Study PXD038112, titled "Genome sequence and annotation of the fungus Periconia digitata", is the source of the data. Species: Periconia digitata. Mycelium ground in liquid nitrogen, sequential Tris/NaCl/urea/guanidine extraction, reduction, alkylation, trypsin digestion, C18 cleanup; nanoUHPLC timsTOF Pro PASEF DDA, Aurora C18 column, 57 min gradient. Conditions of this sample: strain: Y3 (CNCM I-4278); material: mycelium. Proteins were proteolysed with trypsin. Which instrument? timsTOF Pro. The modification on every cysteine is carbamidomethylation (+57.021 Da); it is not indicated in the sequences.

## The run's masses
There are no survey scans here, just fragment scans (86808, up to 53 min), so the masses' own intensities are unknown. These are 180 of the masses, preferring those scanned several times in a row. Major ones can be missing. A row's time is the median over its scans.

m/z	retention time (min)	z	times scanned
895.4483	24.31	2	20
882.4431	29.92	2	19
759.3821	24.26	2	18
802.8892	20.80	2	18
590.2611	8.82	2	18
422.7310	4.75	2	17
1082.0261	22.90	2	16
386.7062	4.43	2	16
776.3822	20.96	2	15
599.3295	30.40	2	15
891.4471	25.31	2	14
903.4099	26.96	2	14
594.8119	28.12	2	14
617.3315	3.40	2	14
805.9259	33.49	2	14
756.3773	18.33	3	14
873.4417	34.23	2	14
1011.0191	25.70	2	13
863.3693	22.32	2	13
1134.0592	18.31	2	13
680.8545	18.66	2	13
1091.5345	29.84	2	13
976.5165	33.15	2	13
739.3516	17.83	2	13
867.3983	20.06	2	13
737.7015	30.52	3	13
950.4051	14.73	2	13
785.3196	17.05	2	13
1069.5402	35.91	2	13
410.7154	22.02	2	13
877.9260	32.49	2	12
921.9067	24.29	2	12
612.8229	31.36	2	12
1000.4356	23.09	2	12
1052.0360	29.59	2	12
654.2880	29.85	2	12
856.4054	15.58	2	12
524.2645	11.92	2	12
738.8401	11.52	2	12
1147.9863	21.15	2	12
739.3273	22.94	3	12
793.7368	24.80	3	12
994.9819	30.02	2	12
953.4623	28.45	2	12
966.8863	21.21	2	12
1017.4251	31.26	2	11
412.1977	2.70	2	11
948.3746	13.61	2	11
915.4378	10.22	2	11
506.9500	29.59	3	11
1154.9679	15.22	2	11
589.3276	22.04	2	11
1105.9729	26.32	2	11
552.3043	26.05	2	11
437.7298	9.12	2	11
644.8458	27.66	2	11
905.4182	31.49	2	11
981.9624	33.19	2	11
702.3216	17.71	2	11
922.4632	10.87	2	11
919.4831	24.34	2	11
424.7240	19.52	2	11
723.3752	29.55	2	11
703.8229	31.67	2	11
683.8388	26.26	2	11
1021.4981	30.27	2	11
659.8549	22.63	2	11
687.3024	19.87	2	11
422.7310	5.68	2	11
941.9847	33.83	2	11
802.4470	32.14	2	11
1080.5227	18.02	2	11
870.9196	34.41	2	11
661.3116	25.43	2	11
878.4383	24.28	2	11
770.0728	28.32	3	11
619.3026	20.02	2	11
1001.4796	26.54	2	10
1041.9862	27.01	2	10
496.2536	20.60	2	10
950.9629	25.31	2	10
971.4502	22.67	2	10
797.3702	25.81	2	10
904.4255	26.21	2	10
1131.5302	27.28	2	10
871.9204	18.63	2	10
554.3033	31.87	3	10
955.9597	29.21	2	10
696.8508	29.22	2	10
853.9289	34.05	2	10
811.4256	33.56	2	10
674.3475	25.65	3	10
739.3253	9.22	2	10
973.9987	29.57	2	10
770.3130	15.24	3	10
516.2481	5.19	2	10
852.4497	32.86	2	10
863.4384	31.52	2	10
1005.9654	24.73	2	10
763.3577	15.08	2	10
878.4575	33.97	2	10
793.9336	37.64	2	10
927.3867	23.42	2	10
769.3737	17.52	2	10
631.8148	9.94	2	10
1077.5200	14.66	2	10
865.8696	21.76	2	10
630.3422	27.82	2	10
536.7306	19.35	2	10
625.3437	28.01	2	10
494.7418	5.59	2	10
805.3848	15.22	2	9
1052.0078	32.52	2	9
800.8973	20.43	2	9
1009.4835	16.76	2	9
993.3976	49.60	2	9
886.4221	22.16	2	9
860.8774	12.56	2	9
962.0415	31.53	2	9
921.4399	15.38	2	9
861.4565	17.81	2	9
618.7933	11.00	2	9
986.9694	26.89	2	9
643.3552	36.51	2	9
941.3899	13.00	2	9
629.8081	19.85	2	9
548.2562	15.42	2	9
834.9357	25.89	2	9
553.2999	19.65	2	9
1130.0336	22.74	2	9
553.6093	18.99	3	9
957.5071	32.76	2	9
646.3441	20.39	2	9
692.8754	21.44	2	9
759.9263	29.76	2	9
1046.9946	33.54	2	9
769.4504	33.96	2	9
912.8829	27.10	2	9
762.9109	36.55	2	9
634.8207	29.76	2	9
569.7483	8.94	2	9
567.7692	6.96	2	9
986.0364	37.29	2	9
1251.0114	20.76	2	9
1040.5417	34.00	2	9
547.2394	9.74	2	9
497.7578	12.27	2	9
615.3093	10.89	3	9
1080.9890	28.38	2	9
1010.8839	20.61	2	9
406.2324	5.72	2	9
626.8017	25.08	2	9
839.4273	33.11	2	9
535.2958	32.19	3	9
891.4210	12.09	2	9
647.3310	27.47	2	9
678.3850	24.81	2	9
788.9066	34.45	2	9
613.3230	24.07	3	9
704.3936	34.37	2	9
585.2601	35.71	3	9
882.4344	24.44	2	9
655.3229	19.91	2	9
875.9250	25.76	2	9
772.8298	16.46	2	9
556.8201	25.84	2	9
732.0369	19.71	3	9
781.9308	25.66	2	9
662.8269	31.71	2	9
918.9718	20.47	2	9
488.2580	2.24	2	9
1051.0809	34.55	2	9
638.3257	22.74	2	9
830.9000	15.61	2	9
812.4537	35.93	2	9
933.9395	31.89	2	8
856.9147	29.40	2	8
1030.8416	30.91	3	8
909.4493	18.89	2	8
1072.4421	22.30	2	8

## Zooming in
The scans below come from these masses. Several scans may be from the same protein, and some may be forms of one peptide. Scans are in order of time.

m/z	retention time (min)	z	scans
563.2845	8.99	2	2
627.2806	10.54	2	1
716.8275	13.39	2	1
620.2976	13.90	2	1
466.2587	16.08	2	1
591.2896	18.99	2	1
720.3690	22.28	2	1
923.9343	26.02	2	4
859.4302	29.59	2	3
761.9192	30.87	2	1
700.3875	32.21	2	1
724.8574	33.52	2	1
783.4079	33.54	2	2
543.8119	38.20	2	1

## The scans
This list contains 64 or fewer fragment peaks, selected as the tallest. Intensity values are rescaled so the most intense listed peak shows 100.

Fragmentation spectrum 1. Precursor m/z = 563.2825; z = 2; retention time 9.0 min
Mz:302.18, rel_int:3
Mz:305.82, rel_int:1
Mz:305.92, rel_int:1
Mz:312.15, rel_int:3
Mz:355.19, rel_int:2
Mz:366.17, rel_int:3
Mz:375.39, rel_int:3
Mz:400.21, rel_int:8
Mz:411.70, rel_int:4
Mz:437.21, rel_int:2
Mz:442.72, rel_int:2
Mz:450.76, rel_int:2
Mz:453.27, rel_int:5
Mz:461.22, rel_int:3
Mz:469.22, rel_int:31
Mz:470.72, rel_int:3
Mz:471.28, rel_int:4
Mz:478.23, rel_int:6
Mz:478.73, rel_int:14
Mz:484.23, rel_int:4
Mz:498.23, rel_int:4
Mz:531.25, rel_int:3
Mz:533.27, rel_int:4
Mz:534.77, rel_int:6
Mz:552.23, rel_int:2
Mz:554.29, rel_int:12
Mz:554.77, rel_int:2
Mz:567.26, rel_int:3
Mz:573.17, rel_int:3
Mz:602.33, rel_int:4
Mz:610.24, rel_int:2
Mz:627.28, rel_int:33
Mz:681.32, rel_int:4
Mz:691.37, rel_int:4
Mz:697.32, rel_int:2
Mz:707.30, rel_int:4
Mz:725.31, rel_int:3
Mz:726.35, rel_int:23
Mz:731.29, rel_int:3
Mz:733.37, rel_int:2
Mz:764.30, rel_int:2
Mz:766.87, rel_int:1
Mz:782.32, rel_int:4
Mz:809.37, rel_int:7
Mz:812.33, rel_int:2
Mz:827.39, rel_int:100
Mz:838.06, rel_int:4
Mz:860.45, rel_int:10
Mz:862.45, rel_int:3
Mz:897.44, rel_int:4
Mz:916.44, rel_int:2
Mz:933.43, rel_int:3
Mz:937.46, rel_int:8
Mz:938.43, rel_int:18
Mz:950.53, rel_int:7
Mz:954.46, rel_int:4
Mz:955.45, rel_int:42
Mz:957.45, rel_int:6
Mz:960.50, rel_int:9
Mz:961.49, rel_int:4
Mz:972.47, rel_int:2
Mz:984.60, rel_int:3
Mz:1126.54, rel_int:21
Candidates:
1. GIQTVEDAHR (firm, 99%)
Assigned peaks: 400.21 (b4) | 469.22 (y8-H2O++) | 478.23 (y8++) | 498.23 (y4) | 534.77 (y9++) | 554.29 (parent-H2O++) | 554.77 (parent-NH3++) | 610.24 (y5-NH3) | 627.28 (y5) | 726.35 (y6) | 809.37 (y7-H2O) | 827.39 (y7) | 933.43 (b9-H2O) | 937.46 (y8-H2O) | 938.43 (y8-NH3) | 955.45 (y8)

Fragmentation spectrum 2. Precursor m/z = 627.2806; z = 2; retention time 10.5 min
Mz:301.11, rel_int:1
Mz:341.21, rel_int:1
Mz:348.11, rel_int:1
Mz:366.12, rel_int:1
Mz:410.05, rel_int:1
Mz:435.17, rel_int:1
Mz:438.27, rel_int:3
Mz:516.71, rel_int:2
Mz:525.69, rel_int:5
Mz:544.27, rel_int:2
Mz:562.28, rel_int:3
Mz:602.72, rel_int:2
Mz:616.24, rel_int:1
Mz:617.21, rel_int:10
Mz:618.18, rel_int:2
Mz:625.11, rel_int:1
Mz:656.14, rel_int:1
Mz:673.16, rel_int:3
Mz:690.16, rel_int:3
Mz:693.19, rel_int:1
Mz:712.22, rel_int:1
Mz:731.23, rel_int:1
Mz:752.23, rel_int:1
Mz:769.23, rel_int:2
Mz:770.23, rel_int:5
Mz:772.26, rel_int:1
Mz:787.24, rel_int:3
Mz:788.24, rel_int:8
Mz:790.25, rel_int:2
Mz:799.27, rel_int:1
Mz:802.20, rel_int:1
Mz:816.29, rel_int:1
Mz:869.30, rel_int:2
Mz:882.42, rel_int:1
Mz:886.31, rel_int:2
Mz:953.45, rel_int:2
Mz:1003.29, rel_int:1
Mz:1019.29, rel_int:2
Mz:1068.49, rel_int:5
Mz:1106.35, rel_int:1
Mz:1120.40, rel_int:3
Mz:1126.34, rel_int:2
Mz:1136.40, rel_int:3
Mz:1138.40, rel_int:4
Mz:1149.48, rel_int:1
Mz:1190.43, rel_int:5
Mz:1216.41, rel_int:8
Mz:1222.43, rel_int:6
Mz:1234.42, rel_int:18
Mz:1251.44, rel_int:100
Candidates:
1. NADADDDVPPPK (good, 90%)
Assigned peaks: 301.11 (b3) | 341.21 (y3) | 438.27 (y4) | 799.27 (b8-NH3) | 816.29 (b8) | 882.42 (y8) | 953.45 (y9) | 1068.49 (y10)

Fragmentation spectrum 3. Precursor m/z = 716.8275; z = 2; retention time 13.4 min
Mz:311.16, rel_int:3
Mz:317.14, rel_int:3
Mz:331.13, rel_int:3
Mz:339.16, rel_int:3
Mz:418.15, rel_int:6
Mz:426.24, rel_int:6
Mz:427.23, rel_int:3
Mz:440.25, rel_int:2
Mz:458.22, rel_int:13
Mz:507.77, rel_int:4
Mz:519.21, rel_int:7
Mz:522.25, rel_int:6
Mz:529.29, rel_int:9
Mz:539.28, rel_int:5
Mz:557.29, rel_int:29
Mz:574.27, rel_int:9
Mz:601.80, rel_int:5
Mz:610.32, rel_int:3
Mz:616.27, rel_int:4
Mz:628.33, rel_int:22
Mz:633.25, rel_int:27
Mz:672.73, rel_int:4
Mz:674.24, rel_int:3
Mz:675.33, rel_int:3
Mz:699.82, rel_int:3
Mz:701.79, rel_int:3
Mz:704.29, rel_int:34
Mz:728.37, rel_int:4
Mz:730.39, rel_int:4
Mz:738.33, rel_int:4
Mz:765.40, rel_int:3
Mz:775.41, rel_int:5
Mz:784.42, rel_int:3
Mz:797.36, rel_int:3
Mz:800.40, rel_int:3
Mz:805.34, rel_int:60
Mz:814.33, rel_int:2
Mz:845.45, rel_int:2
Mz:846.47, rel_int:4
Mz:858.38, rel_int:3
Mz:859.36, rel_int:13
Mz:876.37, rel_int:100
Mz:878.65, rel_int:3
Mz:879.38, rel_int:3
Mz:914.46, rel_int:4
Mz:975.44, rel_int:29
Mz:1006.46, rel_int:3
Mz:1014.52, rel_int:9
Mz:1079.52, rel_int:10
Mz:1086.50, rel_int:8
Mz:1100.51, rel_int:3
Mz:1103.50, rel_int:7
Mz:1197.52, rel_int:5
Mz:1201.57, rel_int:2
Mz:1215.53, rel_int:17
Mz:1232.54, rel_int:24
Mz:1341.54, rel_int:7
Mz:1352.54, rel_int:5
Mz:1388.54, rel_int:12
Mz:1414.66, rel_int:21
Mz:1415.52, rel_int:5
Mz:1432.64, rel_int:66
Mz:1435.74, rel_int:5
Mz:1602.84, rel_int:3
Candidates:
1. SIEQVATANGDGDR (firm, 99%)
Assigned peaks: 458.22 (b4) | 519.21 (y5) | 539.28 (b5-H2O) | 557.29 (b5) | 610.32 (b6-H2O) | 628.33 (b6) | 633.25 (y6) | 704.29 (y7) | 805.34 (y8) | 876.37 (y9) | 914.46 (b9) | 975.44 (y10) | 1086.50 (b11) | 1103.50 (y11) | 1215.53 (y12-NH3) | 1232.54 (y12)

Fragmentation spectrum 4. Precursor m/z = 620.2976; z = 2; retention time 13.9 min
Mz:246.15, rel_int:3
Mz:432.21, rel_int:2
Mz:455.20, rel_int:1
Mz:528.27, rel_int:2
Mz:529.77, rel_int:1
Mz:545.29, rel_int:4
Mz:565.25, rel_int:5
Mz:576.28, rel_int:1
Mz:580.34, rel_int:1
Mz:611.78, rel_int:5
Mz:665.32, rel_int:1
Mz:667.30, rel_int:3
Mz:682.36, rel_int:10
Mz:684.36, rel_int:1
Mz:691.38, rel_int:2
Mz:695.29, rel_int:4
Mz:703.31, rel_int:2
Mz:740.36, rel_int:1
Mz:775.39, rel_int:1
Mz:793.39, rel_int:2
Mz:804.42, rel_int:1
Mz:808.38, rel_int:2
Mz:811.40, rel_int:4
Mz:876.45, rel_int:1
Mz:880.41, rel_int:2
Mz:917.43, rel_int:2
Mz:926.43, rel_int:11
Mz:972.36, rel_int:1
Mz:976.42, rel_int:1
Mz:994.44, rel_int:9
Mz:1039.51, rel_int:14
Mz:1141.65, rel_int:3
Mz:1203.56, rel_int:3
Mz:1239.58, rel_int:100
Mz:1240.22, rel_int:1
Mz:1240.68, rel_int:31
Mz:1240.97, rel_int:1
Candidates:
1. AELDEHIADAR (firm, 99%)
Assigned peaks: 246.15 (y2) | 432.21 (y4) | 455.20 (y8-NH3++) | 528.27 (y5-NH3) | 545.29 (y5) | 611.78 (parent-NH3++) | 667.30 (a6) | 682.36 (y6) | 695.29 (b6) | 793.39 (y7-H2O) | 808.38 (b7) | 811.40 (y7) | 926.43 (y8) | 976.42 (b9-H2O) | 994.44 (b9) | 1039.51 (y9) | 1239.58 (parent)

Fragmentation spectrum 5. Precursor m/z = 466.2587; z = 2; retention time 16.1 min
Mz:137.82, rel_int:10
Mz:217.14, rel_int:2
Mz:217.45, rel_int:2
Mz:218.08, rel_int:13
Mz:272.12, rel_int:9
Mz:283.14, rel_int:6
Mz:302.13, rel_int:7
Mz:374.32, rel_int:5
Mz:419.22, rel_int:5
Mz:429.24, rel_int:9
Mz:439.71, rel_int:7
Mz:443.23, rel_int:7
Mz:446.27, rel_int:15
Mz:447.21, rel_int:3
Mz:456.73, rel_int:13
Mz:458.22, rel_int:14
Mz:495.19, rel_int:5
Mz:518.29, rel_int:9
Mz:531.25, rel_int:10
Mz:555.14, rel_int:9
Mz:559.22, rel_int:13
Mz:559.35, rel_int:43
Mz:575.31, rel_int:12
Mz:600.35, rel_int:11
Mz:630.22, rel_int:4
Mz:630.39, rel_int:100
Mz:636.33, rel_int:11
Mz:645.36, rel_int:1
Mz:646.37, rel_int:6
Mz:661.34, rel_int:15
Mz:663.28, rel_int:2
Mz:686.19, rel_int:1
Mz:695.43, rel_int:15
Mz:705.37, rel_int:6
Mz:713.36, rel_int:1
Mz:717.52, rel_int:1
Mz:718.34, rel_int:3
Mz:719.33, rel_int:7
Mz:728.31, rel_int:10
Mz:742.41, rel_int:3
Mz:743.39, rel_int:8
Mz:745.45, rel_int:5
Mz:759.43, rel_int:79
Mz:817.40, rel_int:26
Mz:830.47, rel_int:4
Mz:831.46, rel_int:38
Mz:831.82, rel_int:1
Candidates:
1. TAEAIASLR (firm, 99%)
Assigned peaks: 272.12 (int AEA) | 302.13 (b3) | 429.24 (y4-NH3) | 446.27 (y4) | 559.35 (y5) | 630.39 (y6) | 742.41 (y7-NH3) | 759.43 (y7) | 830.47 (y8)

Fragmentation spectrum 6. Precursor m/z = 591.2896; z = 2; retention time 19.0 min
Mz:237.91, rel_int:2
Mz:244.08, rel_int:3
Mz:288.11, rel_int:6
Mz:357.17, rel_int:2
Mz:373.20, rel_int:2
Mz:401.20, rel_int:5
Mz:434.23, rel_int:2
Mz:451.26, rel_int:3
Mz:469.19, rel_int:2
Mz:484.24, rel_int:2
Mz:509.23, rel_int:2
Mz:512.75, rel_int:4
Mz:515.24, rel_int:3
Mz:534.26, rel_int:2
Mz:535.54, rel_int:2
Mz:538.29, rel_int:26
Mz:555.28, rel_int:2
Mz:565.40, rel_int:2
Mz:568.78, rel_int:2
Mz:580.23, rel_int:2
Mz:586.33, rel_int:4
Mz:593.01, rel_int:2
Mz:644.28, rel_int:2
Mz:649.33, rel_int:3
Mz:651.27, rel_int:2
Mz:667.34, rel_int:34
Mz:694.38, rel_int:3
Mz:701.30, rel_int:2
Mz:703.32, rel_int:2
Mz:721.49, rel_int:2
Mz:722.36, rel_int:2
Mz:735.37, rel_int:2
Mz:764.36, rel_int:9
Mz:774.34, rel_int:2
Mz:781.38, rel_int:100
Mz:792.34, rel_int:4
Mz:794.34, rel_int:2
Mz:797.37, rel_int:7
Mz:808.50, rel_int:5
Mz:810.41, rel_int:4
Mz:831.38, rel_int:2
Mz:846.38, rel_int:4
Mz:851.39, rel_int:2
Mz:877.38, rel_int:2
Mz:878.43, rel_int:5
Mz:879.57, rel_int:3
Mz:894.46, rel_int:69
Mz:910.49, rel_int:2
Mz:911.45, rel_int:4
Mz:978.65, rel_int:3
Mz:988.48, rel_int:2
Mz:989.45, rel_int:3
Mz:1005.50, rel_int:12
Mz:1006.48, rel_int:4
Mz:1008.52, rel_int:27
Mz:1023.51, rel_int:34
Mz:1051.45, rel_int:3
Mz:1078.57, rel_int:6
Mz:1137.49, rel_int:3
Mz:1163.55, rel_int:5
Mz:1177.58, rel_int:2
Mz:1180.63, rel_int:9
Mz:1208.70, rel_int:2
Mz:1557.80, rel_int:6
Candidates:
1. SAELNESYLR (firm, 99%)
Assigned peaks: 288.11 (b3) | 357.17 (int ELN) | 373.20 (a4) | 401.20 (b4) | 434.23 (y3-NH3) | 451.26 (y3) | 515.24 (b5) | 538.29 (y4) | 644.28 (b6) | 649.33 (y5-H2O) | 667.34 (y5) | 764.36 (y6-NH3) | 781.38 (y6) | 894.46 (y7) | 989.45 (b9-H2O) | 1005.50 (y8-H2O) | 1006.48 (y8-NH3) | 1023.51 (y8)

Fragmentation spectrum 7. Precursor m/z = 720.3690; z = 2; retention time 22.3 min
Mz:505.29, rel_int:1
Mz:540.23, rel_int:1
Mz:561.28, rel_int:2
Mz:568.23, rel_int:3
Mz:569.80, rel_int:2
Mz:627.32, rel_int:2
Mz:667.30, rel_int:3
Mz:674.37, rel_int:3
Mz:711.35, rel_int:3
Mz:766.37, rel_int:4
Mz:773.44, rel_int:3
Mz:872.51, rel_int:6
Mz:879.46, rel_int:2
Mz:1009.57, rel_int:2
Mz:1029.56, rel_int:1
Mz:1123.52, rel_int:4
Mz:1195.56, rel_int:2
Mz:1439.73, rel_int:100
Candidates:
1. SVDEHVVLEDAVK (firm, 99%)
Assigned peaks: 505.29 (y9++) | 561.28 (y5) | 568.23 (b5) | 569.80 (y10++) | 627.32 (y11++) | 667.30 (b6) | 674.37 (y6) | 766.37 (b7) | 773.44 (y7) | 872.51 (y8) | 879.46 (b8) | 1009.57 (y9) | 1123.52 (b10) | 1439.73 (parent)

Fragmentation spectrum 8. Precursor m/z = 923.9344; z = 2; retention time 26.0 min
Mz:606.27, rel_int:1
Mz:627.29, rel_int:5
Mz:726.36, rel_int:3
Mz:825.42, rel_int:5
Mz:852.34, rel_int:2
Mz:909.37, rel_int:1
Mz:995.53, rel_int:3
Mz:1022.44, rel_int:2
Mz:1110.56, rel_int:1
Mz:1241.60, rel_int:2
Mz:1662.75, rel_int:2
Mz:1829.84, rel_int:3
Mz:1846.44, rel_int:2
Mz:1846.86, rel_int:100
Candidates:
1. AIEYEMDGIVVSNHGGR (firm, 99%)
Assigned peaks: 606.27 (b5) | 627.29 (y6) | 726.36 (y7) | 825.42 (y8) | 852.34 (b7) | 909.37 (b8) | 995.53 (y10) | 1022.44 (b9) | 1110.56 (y11) | 1241.60 (y12) | 1662.75 (y15) | 1846.86 (parent)

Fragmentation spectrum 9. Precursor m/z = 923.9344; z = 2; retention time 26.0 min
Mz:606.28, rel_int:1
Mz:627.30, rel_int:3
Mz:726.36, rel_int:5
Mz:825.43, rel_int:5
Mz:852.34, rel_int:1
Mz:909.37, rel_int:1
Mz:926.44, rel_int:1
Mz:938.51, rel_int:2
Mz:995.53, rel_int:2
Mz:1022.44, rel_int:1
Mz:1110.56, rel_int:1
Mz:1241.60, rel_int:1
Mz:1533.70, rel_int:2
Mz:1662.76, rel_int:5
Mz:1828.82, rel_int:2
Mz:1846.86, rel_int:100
Same precursor as scan 8 and at about the same time. Shared peaks include that scan's b9, y6, y7, y8, y10, y11, y12 and y15.
Candidates:
1. AIEYEMDGIVVSNHGGR (firm, 99%)
Assigned peaks: 606.28 (b5) | 627.30 (y6) | 726.36 (y7) | 825.43 (y8) | 852.34 (b7) | 909.37 (b8) | 938.51 (y9) | 995.53 (y10) | 1022.44 (b9) | 1110.56 (y11) | 1241.60 (y12) | 1533.70 (y14) | 1662.76 (y15) | 1846.86 (parent)

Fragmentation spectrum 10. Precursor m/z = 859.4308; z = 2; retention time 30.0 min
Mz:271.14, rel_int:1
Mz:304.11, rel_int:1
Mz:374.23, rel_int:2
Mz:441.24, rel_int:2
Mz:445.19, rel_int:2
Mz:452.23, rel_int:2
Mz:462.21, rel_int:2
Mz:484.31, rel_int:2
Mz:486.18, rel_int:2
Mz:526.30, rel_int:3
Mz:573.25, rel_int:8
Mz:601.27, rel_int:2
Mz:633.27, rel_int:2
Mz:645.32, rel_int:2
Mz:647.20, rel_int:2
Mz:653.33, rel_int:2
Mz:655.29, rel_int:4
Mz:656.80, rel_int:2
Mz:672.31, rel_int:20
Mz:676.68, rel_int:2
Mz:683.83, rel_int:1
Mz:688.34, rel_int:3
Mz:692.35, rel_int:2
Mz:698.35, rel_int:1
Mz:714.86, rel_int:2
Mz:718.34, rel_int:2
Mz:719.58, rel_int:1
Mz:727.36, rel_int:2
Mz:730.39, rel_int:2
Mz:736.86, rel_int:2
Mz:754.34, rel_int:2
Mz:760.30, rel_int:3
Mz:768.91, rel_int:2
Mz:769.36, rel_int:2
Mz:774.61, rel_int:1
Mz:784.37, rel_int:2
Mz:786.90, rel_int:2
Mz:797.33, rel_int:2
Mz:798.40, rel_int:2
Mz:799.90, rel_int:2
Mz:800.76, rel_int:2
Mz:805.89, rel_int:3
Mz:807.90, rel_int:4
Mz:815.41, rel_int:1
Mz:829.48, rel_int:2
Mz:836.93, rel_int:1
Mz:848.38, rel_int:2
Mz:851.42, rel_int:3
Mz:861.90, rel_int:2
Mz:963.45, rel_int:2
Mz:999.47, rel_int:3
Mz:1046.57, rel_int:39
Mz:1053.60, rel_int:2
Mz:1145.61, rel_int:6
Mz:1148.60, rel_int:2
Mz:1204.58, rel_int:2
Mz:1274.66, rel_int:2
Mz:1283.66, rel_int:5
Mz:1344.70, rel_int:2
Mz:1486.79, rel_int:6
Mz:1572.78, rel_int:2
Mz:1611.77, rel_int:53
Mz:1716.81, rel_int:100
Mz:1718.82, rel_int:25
Candidates:
1. ACAAAQVPMVLSTAATR (good, 90%)
Assigned peaks: 445.19 (b5) | 573.25 (b6) | 655.29 (b7-NH3) | 672.31 (b7) | 769.36 (b8) | 815.41 (y16-NH3++) | 999.47 (b10) | 1046.57 (y10) | 1344.70 (y13) | 1486.79 (y15)

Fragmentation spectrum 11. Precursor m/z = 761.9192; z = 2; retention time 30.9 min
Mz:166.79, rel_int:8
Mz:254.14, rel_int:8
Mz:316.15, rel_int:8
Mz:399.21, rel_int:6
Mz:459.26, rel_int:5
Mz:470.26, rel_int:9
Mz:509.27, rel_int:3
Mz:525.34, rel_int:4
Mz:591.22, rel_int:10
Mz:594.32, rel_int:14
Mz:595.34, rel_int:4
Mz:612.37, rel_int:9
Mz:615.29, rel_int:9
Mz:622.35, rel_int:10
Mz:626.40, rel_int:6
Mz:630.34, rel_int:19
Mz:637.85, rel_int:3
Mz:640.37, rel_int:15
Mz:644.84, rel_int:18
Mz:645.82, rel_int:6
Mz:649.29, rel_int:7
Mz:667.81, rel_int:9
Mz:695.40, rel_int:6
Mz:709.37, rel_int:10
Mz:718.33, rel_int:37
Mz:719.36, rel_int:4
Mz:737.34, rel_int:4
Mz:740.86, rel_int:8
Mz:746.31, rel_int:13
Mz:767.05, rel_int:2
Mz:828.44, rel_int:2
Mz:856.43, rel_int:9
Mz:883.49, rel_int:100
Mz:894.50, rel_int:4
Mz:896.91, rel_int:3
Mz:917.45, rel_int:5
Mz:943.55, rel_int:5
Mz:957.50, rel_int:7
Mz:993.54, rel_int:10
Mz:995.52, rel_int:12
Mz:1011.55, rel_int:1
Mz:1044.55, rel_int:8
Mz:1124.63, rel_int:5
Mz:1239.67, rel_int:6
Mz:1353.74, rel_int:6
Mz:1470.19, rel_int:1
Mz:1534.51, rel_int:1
Candidates:
1. AVLDLQPGVPASDIK (good, 85%)
Assigned peaks: 316.15 (int SDI) | 509.27 (int PGVPAS) | 622.35 (b6-H2O) | 630.34 (y6) | 640.37 (b6) | 883.49 (y9) | 993.54 (y10-H2O) | 1011.55 (y10) | 1124.63 (y11) | 1239.67 (y12)

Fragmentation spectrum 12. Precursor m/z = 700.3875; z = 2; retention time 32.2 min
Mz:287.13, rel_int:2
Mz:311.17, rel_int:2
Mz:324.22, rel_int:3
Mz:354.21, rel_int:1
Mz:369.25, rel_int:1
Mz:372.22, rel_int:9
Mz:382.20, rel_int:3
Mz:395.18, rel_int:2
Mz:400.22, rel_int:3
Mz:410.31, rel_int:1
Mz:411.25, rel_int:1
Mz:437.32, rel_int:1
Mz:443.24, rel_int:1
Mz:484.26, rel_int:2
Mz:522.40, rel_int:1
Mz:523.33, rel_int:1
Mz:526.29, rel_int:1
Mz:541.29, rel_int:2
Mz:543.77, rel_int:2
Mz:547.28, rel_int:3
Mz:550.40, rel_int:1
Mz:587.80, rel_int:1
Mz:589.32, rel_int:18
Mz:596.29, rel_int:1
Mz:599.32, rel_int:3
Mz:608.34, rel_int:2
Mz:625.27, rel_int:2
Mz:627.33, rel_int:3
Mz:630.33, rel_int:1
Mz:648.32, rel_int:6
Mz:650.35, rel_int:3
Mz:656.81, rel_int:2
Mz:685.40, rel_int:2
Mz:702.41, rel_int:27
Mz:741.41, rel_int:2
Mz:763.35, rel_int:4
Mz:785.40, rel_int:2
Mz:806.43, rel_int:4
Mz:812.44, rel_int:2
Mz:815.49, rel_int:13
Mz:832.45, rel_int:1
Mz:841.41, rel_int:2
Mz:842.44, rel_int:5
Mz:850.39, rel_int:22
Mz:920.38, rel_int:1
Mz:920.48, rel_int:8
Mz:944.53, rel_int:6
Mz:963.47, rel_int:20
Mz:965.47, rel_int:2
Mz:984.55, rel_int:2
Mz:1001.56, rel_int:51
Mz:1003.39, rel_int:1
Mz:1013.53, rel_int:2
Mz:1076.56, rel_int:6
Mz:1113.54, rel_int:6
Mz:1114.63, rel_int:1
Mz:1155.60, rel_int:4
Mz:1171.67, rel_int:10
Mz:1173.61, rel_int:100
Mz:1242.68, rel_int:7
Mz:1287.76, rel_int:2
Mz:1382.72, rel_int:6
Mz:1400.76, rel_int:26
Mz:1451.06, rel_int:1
Candidates:
1. LLPLLSDTPSTSR (firm, 99%)
Assigned peaks: 324.22 (b3) | 437.32 (b4) | 522.40 (a5) | 526.29 (int PLLSD) | 547.28 (y5) | 550.40 (b5) | 627.33 (int PLLSDT) | 630.33 (y6-H2O) | 648.32 (y6) | 763.35 (y7) | 850.39 (y8) | 963.47 (y9) | 1076.56 (y10) | 1155.60 (y11-H2O) | 1173.61 (y11)

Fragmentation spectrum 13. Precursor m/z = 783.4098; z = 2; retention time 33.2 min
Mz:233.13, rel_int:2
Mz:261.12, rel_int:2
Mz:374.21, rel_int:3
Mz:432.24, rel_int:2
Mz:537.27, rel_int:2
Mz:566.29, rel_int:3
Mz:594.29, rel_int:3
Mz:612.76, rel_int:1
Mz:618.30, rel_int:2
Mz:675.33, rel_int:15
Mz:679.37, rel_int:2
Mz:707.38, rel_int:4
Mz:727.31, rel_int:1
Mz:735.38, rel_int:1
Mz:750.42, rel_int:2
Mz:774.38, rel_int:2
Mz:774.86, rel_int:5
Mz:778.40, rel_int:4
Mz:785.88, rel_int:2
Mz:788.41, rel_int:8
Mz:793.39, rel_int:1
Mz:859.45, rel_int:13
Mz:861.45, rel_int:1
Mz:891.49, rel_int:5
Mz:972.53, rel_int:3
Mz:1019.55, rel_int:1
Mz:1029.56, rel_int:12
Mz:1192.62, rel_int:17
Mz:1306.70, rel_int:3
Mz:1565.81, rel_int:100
Candidates:
1. PYIYGLAIGGEEGVK (firm, 99%)
Assigned peaks: 233.13 (a2) | 261.12 (b2) | 374.21 (b3) | 432.24 (y4) | 537.27 (b4) | 566.29 (a5) | 594.29 (b5) | 618.30 (y6) | 675.33 (y7) | 707.38 (b6) | 778.40 (b7) | 788.41 (y8) | 859.45 (y9) | 891.49 (b8) | 972.53 (y10) | 1029.56 (y11) | 1192.62 (y12) | 1565.81 (parent)

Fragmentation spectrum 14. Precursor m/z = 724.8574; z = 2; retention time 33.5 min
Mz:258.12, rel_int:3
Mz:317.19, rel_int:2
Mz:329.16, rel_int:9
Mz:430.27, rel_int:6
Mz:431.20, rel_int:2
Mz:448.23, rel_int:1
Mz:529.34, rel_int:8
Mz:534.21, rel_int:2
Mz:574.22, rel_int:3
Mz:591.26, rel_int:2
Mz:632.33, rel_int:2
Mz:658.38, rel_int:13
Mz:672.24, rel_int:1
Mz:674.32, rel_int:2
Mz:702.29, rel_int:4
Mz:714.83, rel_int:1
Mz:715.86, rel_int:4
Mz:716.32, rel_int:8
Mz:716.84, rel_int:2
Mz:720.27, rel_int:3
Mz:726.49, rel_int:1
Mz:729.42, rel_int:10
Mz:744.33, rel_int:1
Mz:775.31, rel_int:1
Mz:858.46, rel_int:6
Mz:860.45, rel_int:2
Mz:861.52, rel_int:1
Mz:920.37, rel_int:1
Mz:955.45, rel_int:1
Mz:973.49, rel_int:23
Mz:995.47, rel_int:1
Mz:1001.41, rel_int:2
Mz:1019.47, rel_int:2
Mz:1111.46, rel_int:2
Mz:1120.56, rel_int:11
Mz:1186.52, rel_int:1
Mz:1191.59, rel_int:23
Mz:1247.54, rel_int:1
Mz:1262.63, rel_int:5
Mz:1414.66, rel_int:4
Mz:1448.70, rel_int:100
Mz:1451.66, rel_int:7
Candidates:
1. WAAFDEAEVIAAR (firm, 99%)
Assigned peaks: 258.12 (b2) | 317.19 (y3) | 329.16 (b3) | 430.27 (y4) | 529.34 (y5) | 591.26 (b5) | 658.38 (y6) | 702.29 (b6-H2O) | 715.86 (parent-H2O++) | 729.42 (y7) | 858.46 (y8) | 920.37 (b8) | 973.49 (y9) | 1001.41 (b9-H2O) | 1120.56 (y10) | 1191.59 (y11) | 1262.63 (y12) | 1448.70 (parent)

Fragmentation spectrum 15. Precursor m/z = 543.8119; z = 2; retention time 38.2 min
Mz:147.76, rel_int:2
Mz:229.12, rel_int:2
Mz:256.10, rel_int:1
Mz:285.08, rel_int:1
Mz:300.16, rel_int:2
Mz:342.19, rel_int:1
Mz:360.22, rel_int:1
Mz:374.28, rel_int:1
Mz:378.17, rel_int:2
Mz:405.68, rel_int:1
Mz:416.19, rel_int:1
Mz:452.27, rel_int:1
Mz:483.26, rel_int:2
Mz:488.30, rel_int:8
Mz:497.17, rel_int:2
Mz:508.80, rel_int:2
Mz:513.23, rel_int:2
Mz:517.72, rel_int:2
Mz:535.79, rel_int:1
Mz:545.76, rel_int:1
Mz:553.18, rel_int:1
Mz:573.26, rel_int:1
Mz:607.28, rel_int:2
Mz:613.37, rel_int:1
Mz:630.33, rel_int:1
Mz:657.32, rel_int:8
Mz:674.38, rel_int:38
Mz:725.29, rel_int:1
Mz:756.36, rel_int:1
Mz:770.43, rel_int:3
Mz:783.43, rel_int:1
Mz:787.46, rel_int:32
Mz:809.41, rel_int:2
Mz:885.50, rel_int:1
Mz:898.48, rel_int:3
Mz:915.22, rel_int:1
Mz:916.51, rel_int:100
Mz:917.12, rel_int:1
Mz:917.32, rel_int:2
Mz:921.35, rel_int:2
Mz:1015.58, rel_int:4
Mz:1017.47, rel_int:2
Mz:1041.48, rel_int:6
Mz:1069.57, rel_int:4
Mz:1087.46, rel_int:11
Candidates:
1. AVEIWDILK (firm, 99%)
Assigned peaks: 488.30 (y4) | 674.38 (y5) | 770.43 (y6-NH3) | 787.46 (y6) | 809.41 (b7-H2O) | 898.48 (y7-H2O) | 916.51 (y7) | 1015.58 (y8)

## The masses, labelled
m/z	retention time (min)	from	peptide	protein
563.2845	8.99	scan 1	GIQTVEDAHR	FMN hydroxy acid dehydrogenase domain-containing protein (A0A9W4U2P7)
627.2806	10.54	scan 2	NADADDDVPPPK	ER membrane protein complex subunit 2 (A0A9W4XRE0)
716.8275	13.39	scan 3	SIEQVATANGDGDR	FMN hydroxy acid dehydrogenase domain-containing protein (A0A9W4U2P7)
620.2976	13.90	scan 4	AELDEHIADAR	J domain-containing protein (A0A9W4TZV8)
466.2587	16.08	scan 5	TAEAIASLR	ER membrane protein complex subunit 2 (A0A9W4XRE0)
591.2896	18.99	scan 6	SAELNESYLR	ER membrane protein complex subunit 2 (A0A9W4XRE0)
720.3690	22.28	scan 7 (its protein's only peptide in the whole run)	SVDEHVVLEDAVK	Thioredoxin domain-containing protein (A0A9W4XDR2) (rests on one peptide)
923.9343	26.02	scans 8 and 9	AIEYEMDGIVVSNHGGR	FMN hydroxy acid dehydrogenase domain-containing protein (A0A9W4U2P7)
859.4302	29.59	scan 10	ACAAAQVPMVLSTAATR	FMN hydroxy acid dehydrogenase domain-containing protein (A0A9W4U2P7)
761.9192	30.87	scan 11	AVLDLQPGVPASDIK	J domain-containing protein (A0A9W4TZV8)
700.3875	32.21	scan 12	LLPLLSDTPSTSR	ER membrane protein complex subunit 2 (A0A9W4XRE0)
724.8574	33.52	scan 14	WAAFDEAEVIAAR	ER membrane protein complex subunit 2 (A0A9W4XRE0)
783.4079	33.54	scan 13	PYIYGLAIGGEEGVK	FMN hydroxy acid dehydrogenase domain-containing protein (A0A9W4U2P7)
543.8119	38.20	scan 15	AVEIWDILK	FMN hydroxy acid dehydrogenase domain-containing protein (A0A9W4U2P7)

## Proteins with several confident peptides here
- Scans 1, 3, 8, 9, 10, 13 and 15: 6 peptides of FMN hydroxy acid dehydrogenase domain-containing protein (PDIGIT_LOCUS1343, A0A9W4U2P7). These scans cover residues 130-160, 247-255, 309-335 and 391-405 of its 444 residues.
- Scans 2, 5, 6, 12 and 14: 5 peptides of ER membrane protein complex subunit 2 (PDIGIT_LOCUS14661, A0A9W4XRE0). These scans cover residues 144-152, 227-236, 248-260, 262-273 and 302-314 of its 325 residues.
- Scans 4 and 11: 2 peptides of J domain-containing protein (PDIGIT_LOCUS523, A0A9W4TZV8). These scans cover residues 42-56 and 97-107 of its 216 residues.